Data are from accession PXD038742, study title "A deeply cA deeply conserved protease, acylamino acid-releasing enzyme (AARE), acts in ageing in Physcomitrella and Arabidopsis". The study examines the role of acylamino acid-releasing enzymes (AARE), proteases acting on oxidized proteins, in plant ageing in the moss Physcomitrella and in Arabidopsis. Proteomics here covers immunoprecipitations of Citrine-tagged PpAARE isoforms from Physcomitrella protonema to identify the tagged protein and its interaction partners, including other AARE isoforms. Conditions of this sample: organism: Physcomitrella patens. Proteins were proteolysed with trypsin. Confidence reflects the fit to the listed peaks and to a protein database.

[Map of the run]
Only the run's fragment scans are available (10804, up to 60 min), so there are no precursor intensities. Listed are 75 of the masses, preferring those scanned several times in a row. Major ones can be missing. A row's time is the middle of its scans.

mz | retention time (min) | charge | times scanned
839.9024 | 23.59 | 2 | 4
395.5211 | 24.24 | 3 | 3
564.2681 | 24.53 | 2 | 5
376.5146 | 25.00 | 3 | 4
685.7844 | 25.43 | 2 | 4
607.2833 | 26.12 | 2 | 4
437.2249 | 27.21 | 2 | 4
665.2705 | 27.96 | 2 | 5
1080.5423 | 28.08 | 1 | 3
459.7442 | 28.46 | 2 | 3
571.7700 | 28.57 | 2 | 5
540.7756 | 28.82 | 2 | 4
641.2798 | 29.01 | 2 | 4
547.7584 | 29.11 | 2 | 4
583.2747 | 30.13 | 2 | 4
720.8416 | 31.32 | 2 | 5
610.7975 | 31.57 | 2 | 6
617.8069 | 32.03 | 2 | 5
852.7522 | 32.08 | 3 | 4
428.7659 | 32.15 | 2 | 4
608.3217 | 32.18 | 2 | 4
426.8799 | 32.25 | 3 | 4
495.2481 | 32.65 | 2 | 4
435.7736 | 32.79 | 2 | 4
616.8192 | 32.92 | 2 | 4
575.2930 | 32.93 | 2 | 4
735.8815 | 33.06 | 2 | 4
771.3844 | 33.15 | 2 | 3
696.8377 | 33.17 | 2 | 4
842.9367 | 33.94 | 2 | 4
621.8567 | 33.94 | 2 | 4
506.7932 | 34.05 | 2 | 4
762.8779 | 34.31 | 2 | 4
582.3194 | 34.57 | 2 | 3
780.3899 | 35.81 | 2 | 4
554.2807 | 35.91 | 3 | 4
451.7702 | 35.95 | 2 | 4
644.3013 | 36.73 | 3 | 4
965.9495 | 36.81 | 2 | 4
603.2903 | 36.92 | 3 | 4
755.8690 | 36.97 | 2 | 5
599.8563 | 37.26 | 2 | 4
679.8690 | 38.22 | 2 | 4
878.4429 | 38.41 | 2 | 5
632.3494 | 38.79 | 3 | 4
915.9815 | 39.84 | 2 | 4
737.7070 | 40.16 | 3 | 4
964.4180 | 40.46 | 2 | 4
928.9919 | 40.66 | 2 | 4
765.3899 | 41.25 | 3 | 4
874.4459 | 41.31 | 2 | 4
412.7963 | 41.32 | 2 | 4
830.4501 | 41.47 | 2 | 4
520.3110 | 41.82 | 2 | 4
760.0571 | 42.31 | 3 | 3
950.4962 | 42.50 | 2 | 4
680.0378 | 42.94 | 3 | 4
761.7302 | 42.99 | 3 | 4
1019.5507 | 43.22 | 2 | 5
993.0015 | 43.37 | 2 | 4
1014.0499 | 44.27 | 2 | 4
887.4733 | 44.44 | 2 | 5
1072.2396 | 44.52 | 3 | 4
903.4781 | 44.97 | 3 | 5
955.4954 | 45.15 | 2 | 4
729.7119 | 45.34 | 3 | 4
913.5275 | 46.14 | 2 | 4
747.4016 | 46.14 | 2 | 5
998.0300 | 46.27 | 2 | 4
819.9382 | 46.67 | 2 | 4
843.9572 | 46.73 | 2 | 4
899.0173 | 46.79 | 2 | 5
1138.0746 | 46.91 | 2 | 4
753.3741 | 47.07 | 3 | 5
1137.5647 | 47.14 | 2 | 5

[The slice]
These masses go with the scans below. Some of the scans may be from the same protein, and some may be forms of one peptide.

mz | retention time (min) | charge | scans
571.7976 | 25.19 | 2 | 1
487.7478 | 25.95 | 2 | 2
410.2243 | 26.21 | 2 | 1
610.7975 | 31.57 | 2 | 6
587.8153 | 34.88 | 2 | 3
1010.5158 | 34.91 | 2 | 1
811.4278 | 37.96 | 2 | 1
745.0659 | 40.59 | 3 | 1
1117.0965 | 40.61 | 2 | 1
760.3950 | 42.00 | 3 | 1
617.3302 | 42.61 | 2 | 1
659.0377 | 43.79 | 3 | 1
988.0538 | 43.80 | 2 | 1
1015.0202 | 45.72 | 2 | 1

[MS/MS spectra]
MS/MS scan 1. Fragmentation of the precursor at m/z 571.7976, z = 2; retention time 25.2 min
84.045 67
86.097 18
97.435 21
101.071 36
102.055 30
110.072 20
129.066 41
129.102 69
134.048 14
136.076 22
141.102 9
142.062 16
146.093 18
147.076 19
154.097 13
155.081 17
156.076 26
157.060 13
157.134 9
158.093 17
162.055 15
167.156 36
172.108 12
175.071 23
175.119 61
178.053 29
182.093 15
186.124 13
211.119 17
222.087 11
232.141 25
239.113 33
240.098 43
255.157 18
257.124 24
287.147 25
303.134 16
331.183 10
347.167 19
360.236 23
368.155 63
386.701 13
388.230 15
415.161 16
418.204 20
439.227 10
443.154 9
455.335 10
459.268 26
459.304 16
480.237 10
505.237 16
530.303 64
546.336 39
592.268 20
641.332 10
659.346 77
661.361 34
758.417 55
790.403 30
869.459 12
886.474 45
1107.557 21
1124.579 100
Assignments:
175.119 → y1+
388.230 → y4+
459.268 → y5+
530.303 → y6+
659.346 → y7+
758.417 → y8+
886.474 → y9+
257.124 → b2+
158.093 → y1-NH3+
641.332 → y7-H2O+
239.113 → b2-H2O+
240.098 → b2-NH3+
368.155 → b3-NH3+
101.071 → a1+
84.045 → immonium E-H2O
102.055 → immonium E
Peptide: QQQVEAAAAAR
Est. probability: 0.99
From: GYF domain-containing protein (LOC112289541, A0A2K1JQN6, Physcomitrium patens)

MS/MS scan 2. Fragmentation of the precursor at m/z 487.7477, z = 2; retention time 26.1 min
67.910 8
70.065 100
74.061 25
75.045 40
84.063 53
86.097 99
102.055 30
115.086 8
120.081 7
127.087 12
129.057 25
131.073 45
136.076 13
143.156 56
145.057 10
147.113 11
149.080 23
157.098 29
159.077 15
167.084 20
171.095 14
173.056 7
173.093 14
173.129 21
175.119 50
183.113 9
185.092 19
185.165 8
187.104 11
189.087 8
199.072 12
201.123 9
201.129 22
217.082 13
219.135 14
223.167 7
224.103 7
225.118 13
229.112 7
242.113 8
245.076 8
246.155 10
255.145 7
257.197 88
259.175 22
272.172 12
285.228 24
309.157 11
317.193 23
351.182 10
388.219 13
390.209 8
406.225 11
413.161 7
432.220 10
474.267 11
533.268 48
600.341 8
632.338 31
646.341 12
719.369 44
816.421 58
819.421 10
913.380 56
Assignments:
175.119 → y1+
246.155 → y2+
317.193 → y3+
432.220 → y4+
533.268 → y5+
632.338 → y6+
719.369 → y7+
816.421 → y8+
159.077 → b2+
351.182 → y7-H2O++
74.061 → a1+
224.103 → GPS-H2O internal
242.113 → GPS internal
70.065 → immonium P
Peptide: TGPSVTDAAR
Est. probability: 0.99
From: GRAM domain-containing protein (LOC112274821, A0A2K1IMD1, Physcomitrium patens)

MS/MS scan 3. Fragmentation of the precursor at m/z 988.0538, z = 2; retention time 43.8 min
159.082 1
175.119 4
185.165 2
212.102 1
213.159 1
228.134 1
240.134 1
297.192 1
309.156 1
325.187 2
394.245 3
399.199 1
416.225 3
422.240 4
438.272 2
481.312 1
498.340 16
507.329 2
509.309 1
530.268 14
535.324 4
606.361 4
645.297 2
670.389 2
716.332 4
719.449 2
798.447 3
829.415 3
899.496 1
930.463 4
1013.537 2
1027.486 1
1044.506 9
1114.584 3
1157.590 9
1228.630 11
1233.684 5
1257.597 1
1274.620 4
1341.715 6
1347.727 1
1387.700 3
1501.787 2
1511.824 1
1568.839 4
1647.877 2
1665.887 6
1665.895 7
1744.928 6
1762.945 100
Assignments:
175.119 → y1+
416.225 → y4+
530.268 → y5+
645.297 → y6+
716.332 → y7+
829.415 → y8+
930.463 → y9+
1044.506 → y10+
1157.590 → y11+
1228.630 → y12+
1341.715 → y13+
1511.824 → y15+
1568.839 → y16+
1665.895 → y17+
1762.945 → y18+
213.159 → b2+
399.199 → y4-NH3+
1027.486 → y10-NH3+
1647.877 → y17-H2O+
1744.928 → y18-H2O+
185.165 → a2+
212.102 → NP internal
228.134 → LN internal
309.156 → PPGG internal
325.187 → PGGL internal
422.240 → PPGGL internal
438.272 → PGGLL internal
509.309 → PGGLLA internal
535.324 → PPGGLL internal
Peptide: VIPPGGLLALNTLADNPGSR
Est. probability: 0.99
From: Large ribosomal subunit protein uL15/eL18 domain-containing protein (LOC112277190, A0A2K1IE14, Physcomitrium patens)

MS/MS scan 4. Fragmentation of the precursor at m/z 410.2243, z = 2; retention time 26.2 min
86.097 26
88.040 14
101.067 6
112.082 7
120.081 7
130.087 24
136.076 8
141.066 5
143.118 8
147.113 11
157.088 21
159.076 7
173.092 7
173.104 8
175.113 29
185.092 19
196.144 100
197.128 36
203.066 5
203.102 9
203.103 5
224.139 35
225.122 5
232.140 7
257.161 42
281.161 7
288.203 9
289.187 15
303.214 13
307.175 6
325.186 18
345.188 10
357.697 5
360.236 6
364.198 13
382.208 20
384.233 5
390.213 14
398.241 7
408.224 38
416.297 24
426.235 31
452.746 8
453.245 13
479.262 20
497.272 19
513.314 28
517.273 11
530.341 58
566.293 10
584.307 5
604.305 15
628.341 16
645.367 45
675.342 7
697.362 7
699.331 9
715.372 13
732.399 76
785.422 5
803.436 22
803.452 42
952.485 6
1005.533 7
Assignments: none
Peptide: unknown

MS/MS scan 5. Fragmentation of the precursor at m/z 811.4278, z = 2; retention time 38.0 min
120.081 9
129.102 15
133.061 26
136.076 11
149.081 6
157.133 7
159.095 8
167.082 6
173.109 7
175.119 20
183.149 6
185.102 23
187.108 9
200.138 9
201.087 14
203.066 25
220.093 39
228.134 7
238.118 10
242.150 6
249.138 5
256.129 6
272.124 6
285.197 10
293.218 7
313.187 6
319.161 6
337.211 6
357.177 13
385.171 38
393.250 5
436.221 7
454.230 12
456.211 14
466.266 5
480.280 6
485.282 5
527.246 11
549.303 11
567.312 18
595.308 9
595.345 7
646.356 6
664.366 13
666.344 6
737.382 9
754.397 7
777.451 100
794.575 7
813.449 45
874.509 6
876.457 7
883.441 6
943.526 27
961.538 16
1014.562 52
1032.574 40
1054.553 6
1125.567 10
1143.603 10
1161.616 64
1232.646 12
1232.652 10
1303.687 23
Assignments:
133.061 → y1+
220.093 → y2+
319.161 → y3+
466.266 → b5+
567.312 → b6+
664.366 → b7+
777.451 → b8+
874.509 → b9+
961.538 → b10+
1032.574 → b11+
1161.616 → b12+
1232.652 → b13+
1303.687 → b14+
203.066 → y2-NH3+
549.303 → b6-H2O+
646.356 → b7-H2O+
943.526 → b10-H2O+
1014.562 → b11-H2O+
1143.603 → b12-H2O+
183.149 → a2+
187.108 → VS internal
201.087 → AE internal
238.118 → SPA-H2O internal
242.150 → AAV internal
256.129 → SPA internal
272.124 → AEA internal
357.177 → SPAT internal
385.171 → PSAE internal
454.230 → PSPAT internal
456.211 → PSAEA internal
480.280 → PATPL internal
527.246 → PSAEAA internal
595.308 → PLPSAE internal
Peptide: LPSPATPLPSAEAAVSN
Est. probability: 0.98
From: Large ribosomal subunit protein uL15/eL18 domain-containing protein (LOC112277190, A0A2K1IE14, Physcomitrium patens)

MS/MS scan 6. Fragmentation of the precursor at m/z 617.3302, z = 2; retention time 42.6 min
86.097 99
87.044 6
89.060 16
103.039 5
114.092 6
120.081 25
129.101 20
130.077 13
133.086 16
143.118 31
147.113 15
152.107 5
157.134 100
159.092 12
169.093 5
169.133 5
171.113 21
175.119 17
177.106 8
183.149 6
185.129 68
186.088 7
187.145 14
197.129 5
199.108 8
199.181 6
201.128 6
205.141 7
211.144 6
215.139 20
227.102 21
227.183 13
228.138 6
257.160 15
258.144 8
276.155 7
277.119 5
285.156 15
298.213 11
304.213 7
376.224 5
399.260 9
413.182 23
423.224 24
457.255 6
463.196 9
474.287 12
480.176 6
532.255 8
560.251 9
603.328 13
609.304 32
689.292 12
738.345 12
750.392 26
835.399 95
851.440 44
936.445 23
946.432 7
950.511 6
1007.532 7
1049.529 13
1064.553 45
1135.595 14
Assignments:
147.113 → y1+
276.155 → y2+
423.224 → y3+
609.304 → y4+
738.345 → y5+
835.399 → y6+
936.445 → y7+
1049.529 → y8+
185.129 → b2+
298.213 → b3+
399.260 → b4+
129.101 → y1-H2O+
258.144 → y2-H2O+
157.134 → a2+
171.113 → TP-CO internal
187.145 → LT-CO internal
197.129 → LT-H2O internal
199.108 → TP internal
215.139 → LT internal
227.102 → PE internal
277.119 → FE internal
413.182 → PEW internal
463.196 → EWF internal
560.251 → PEWF internal
689.292 → PEWFE internal
86.097 → immonium L/I
120.081 → immonium F
159.092 → immonium W
Peptide: ALLTPEWFEK
Est. probability: 0.99
From: Large ribosomal subunit protein uL15/eL18 domain-containing protein (LOC112277190, A0A2K1IE14, Physcomitrium patens)

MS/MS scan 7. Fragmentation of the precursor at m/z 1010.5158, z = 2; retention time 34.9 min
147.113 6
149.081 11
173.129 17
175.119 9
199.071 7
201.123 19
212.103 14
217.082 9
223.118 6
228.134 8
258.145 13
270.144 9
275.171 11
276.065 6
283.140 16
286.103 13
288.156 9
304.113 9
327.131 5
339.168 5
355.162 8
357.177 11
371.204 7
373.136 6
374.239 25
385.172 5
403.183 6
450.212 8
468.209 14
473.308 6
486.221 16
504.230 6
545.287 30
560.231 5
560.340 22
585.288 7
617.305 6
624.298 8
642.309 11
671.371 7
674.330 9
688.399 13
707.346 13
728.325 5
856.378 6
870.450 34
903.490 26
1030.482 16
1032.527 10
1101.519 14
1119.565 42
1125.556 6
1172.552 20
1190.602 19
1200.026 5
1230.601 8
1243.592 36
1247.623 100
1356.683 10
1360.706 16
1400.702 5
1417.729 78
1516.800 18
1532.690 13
Assignments:
147.113 → y1+
275.171 → y2+
374.239 → y3+
473.308 → y4+
560.340 → y5+
688.399 → y6+
903.490 → y8+
1032.527 → y9+
1119.565 → y10+
1190.602 → y11+
1247.623 → y12+
1360.706 → y13+
1417.729 → y14+
1516.800 → y15+
201.123 → b2+
288.156 → b3+
504.230 → b5+
258.145 → y2-NH3+
671.371 → y6-NH3+
1230.601 → y12-NH3+
1400.702 → y14-NH3+
270.144 → b3-H2O+
357.177 → b4-H2O+
486.221 → b5-H2O+
585.288 → b6-H2O+
642.309 → b7-H2O+
173.129 → a2+
199.071 → SE-H2O internal
217.082 → SE internal
228.134 → VQ internal
286.103 → SSE-H2O internal
304.113 → SSE internal
403.183 → SSEV internal
Peptide: SLSSEVGLGASESQQSVVQK
Est. probability: 0.99
From: Large ribosomal subunit protein uL15/eL18 domain-containing protein (LOC112277190, A0A2K1IE14, Physcomitrium patens)

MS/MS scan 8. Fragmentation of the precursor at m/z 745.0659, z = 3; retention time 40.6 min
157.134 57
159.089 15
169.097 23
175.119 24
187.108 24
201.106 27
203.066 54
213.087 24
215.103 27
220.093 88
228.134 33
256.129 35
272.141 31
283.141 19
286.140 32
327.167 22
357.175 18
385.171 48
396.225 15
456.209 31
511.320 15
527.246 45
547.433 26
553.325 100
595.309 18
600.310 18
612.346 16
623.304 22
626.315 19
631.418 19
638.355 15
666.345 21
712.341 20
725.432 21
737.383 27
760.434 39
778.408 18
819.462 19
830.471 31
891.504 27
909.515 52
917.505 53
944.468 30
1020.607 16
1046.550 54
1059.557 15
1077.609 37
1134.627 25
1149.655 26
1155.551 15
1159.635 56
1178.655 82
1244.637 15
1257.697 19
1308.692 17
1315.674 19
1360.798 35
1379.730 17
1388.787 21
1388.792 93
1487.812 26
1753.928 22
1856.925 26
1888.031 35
Against scan 5, this peptide measures about 611.33 Da heavier. Recurring here: that scan's y2+. Moved by the same mass: scan 5's b5+ to 1077.609 (b11+ here), b6+ to 1178.655 (b12+ here), b8+ to 1388.792 (b14+ here).
Assignments:
220.093 → y2+
215.103 → b2+
286.140 → b3+
612.346 → b6+
725.432 → b7+
909.515 → b9+
1077.609 → b11+
1178.655 → b12+
638.355 → b13++
1388.792 → b14+
203.066 → y2-NH3+
891.504 → b9-H2O+
1257.697 → b13-H2O+
187.108 → a2+
1360.798 → a14+
256.129 → SPA internal
357.175 → DAIG internal
385.171 → PSAE internal
456.209 → PSAEA internal
527.246 → PSAEAA internal
595.309 → PLPSAE internal
Peptide: VDAIGRLPSPATPLPSAEAAVSN
Est. probability: 0.90
From: Large ribosomal subunit protein uL15/eL18 domain-containing protein (LOC112277190, A0A2K1IE14, Physcomitrium patens)

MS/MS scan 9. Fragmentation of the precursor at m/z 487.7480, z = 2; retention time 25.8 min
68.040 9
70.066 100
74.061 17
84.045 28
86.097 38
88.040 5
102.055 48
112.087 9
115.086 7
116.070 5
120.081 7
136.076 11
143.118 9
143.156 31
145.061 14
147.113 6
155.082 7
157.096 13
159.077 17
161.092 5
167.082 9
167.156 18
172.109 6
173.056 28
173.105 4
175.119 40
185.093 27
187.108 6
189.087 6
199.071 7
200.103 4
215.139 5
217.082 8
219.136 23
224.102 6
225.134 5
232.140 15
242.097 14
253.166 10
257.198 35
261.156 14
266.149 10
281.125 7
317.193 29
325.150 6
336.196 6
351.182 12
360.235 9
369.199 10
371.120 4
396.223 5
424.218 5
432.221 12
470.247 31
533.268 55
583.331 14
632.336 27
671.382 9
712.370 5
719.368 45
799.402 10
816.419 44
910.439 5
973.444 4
The same precursor as scan 2 and at about the same time. Recurring here: that scan's b2+, y1+, y3+, y4+, y5+, y6+, y7+ and y8+.
Assignments:
175.119 → y1+
317.193 → y3+
432.221 → y4+
533.268 → y5+
632.336 → y6+
719.368 → y7+
816.419 → y8+
159.077 → b2+
351.182 → y7-H2O++
799.402 → y8-NH3+
325.150 → b4-H2O+
424.218 → b5-H2O+
74.061 → a1+
155.082 → GP internal
157.096 → PS-CO internal
167.082 → PS-H2O internal
185.093 → PS internal
187.108 → SV internal
189.087 → TD-CO internal
199.071 → TD-H2O internal
217.082 → TD internal
70.066 → immonium P
88.040 → immonium D
112.087 → immonium R-NH3
Peptide: TGPSVTDAAR
Est. probability: 0.99
From: GRAM domain-containing protein (LOC112274821, A0A2K1IMD1, Physcomitrium patens)

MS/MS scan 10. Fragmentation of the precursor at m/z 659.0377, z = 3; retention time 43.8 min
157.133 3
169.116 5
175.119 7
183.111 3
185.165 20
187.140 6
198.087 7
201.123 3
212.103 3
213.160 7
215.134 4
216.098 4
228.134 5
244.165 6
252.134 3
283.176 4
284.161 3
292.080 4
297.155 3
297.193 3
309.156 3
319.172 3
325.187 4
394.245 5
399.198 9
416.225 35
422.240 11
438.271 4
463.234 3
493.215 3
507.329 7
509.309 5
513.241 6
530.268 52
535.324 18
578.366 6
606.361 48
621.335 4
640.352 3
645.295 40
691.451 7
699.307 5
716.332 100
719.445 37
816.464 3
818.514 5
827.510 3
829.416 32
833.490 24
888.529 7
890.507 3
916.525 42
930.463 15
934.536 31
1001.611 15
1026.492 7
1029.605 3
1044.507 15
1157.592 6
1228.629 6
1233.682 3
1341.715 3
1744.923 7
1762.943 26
Same neutral mass as scan 3, at another charge and at about the same time. Recurring here: scan 3's y7+, y8+, y9+, y10+, y11+, y12+, y13+ and y18+.
Assignments:
175.119 → y1+
319.172 → y3+
416.225 → y4+
530.268 → y5+
645.295 → y6+
716.332 → y7+
829.416 → y8+
930.463 → y9+
1044.507 → y10+
1157.592 → y11+
1228.629 → y12+
1341.715 → y13+
1762.943 → y18+
213.160 → b2+
818.514 → b9+
399.198 → y4-NH3+
513.241 → y5-NH3+
699.307 → y7-NH3+
1026.492 → y10-H2O+
1744.923 → y18-H2O+
185.165 → a2+
198.087 → NT-H2O internal
212.103 → NP internal
216.098 → NT internal
228.134 → LN internal
252.134 → PPG internal
309.156 → PPGG internal
325.187 → PGGL internal
422.240 → PPGGL internal
438.271 → PGGLL internal
509.309 → PGGLLA internal
535.324 → PPGGLL internal
Peptide: VIPPGGLLALNTLADNPGSR
Est. probability: 0.99
From: Large ribosomal subunit protein uL15/eL18 domain-containing protein (LOC112277190, A0A2K1IE14, Physcomitrium patens)

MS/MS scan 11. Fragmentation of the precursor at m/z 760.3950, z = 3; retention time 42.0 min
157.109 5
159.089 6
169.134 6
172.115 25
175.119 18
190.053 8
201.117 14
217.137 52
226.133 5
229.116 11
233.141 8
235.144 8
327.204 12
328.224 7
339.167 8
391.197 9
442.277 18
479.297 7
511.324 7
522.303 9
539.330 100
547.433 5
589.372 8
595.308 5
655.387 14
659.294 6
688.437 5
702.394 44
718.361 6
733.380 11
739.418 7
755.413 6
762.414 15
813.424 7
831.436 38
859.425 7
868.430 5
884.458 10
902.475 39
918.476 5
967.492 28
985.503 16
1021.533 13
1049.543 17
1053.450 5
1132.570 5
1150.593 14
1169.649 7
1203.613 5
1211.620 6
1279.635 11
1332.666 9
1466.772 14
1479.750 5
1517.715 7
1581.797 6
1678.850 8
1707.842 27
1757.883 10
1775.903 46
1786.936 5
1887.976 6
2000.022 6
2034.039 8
Assignments:
175.119 → y1+
442.277 → y4+
539.330 → y5+
702.394 → y6+
831.436 → y7+
902.475 → y8+
1049.543 → y9+
1150.593 → y10+
1279.635 → y11+
1479.750 → y13+
1707.842 → y15+
918.476 → y16++
2034.039 → y18+
157.109 → y1-H2O+
522.303 → y5-NH3+
813.424 → y7-H2O+
884.458 → y8-H2O+
1132.570 → y10-H2O+
1211.620 → b11-H2O+
217.137 → a2+
229.116 → VE internal
327.204 → PTK internal
Peptide: MIPTKPMTVETFAEYPPLGR at M+1
Est. probability: 0.90
From: Elongation factor 1-alpha (LOC112292377, A9SA04, Physcomitrium patens)

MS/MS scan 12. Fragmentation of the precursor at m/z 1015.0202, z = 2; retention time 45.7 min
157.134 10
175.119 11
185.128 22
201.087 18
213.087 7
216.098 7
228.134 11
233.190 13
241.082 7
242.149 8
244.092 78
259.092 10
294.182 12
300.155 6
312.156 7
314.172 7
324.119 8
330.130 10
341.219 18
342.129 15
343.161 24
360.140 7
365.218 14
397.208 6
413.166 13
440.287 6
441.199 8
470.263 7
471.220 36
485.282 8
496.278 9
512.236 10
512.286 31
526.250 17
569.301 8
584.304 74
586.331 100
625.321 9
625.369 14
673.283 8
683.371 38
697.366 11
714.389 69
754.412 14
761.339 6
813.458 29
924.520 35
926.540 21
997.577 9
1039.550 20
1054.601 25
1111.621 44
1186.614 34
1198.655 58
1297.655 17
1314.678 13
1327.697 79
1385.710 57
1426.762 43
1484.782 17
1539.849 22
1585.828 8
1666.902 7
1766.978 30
Assignments: none
Peptide: no confident match
A peptide near this m/z would explain some peaks: LAEETVAQFDGLEIFAFK (2+), giving b2+ 185.128, y2+ 294.182, b3+ 314.172, y3+ 365.218, y4+ 512.286, y5+ 625.369, y6+ 754.412, y8+ 924.520, y9+ 1039.550, y10+ 1186.614, y11+ 1314.678, y12+ 1385.710, y13+ 1484.782, y14+ 1585.828

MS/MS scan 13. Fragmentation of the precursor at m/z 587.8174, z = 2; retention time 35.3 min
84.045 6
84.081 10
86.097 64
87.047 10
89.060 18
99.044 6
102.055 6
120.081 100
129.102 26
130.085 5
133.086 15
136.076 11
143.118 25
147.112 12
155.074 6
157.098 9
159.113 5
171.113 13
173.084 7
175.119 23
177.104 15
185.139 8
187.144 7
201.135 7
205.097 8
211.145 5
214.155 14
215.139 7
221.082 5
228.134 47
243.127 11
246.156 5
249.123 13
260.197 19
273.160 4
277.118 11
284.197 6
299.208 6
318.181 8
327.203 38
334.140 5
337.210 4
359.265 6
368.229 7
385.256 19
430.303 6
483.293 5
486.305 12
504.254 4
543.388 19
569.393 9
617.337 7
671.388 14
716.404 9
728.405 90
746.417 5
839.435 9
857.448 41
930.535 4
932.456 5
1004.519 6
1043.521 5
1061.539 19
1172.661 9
Assignments:
175.119 → y1+
385.256 → y3+
486.305 → y4+
671.388 → y6+
728.405 → y7+
857.448 → y8+
1004.519 → y9+
1061.539 → y10+
171.113 → b2+
318.181 → b3+
368.229 → y3-NH3+
839.435 → y8-H2O+
1043.521 → y10-H2O+
143.118 → a2+
177.104 → GF-CO internal
205.097 → GF internal
211.145 → PL internal
249.123 → FE-CO internal
277.118 → FE internal
334.140 → GFE internal
84.045 → immonium E-H2O
86.097 → immonium L/I
102.055 → immonium E
120.081 → immonium F
Peptide: LGFEGGQTPLR
Est. probability: 0.99
From: Large ribosomal subunit protein uL15/eL18 domain-containing protein (LOC112277190, A0A2K1IE14, Physcomitrium patens)

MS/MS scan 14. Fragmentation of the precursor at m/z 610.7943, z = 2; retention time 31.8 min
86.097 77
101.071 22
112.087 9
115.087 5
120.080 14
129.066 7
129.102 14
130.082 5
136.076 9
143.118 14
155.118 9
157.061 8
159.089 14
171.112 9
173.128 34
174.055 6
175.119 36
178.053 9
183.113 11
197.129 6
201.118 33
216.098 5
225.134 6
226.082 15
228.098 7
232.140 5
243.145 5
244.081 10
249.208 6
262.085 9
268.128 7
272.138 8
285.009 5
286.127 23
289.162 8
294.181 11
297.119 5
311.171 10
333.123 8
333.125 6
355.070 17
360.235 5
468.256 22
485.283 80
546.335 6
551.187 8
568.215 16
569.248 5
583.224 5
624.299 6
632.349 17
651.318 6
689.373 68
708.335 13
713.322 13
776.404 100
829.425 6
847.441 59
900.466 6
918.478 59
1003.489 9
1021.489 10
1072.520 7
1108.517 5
Assignments: none
Peptide: no reliable match

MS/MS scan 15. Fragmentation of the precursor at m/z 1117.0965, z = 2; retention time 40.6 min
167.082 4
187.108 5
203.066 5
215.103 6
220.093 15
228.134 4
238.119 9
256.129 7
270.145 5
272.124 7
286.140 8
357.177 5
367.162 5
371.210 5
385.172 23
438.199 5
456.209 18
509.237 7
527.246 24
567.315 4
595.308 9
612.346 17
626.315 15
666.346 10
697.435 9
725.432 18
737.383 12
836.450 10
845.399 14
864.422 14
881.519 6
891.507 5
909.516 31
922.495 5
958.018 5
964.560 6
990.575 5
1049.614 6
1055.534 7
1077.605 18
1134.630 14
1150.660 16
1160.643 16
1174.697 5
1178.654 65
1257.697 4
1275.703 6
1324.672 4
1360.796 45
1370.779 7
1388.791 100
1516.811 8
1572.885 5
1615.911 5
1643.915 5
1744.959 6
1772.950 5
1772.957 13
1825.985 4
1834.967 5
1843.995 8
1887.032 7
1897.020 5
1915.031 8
Same neutral mass as scan 8, at another charge and at about the same time. Recurring here: scan 8's b3+, b6+, b7+, b9+, b11+, b12+, b14+ and y2+.
Assignments:
220.093 → y2+
845.399 → y9+
1055.534 → y11+
1324.672 → y14+
1834.967 → y19+
215.103 → b2+
286.140 → b3+
612.346 → b6+
725.432 → b7+
909.516 → b9+
1077.605 → b11+
1178.654 → b12+
1275.703 → b13+
1388.791 → b14+
1572.885 → b16+
1643.915 → b17+
1772.957 → b18+
1843.995 → b19+
922.495 → b19++
1915.031 → b20+
958.018 → b20++
203.066 → y2-NH3+
891.507 → b9-H2O+
1160.643 → b12-H2O+
1257.697 → b13-H2O+
1370.779 → b14-H2O+
1825.985 → b19-H2O+
1897.020 → b20-H2O+
187.108 → a2+
697.435 → a7+
881.519 → a9+
1049.614 → a11+
1150.660 → a12+
1360.796 → a14+
1615.911 → a17+
1744.959 → a18+
1887.032 → a20+
238.119 → SPA-H2O internal
256.129 → SPA internal
270.145 → PAT internal
272.124 → AEA internal
357.177 → DAIG internal
385.172 → PSAE internal
456.209 → PSAEA internal
527.246 → PSAEAA internal
595.308 → PLPSAE internal
Peptide: VDAIGRLPSPATPLPSAEAAVSN
Est. probability: 0.99
From: Large ribosomal subunit protein uL15/eL18 domain-containing protein (LOC112277190, A0A2K1IE14, Physcomitrium patens)

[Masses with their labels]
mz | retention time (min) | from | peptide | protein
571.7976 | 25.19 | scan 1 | QQQVEAAAAAR | GYF domain-containing protein (A0A2K1JQN6)
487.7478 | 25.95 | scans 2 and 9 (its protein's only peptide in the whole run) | TGPSVTDAAR | GRAM domain-containing protein (A0A2K1IMD1) (rests on one peptide)
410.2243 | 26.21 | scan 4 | no label | -
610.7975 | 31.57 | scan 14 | no label | -
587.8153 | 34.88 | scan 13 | LGFEGGQTPLR | Large ribosomal subunit protein uL15/eL18 domain-containing protein (A0A2K1IE14)
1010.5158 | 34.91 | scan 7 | SLSSEVGLGASESQQSVVQK | Large ribosomal subunit protein uL15/eL18 domain-containing protein (A0A2K1IE14)
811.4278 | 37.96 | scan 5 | LPSPATPLPSAEAAVSN | Large ribosomal subunit protein uL15/eL18 domain-containing protein (A0A2K1IE14)
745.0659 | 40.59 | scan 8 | VDAIGRLPSPATPLPSAEAAVSN | Large ribosomal subunit protein uL15/eL18 domain-containing protein (A0A2K1IE14)
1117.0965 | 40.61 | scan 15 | VDAIGRLPSPATPLPSAEAAVSN | Large ribosomal subunit protein uL15/eL18 domain-containing protein (A0A2K1IE14)
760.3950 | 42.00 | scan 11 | MIPTKPMTVETFAEYPPLGR at M+1 | Elongation factor 1-alpha (A9SA04)
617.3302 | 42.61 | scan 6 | ALLTPEWFEK | Large ribosomal subunit protein uL15/eL18 domain-containing protein (A0A2K1IE14)
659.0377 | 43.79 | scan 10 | VIPPGGLLALNTLADNPGSR | Large ribosomal subunit protein uL15/eL18 domain-containing protein (A0A2K1IE14)
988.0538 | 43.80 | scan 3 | VIPPGGLLALNTLADNPGSR | Large ribosomal subunit protein uL15/eL18 domain-containing protein (A0A2K1IE14)
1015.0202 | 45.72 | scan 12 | no label | -

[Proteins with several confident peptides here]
- Scans 3, 5, 6, 7, 8, 10, 13 and 15: 6 peptides of Large ribosomal subunit protein uL15/eL18 domain-containing protein (LOC112277190, A0A2K1IE14, Physcomitrium patens). These scans cover residues 28-47, 57-76, 111-121, 227-236 and 255-277 of its 277 residues.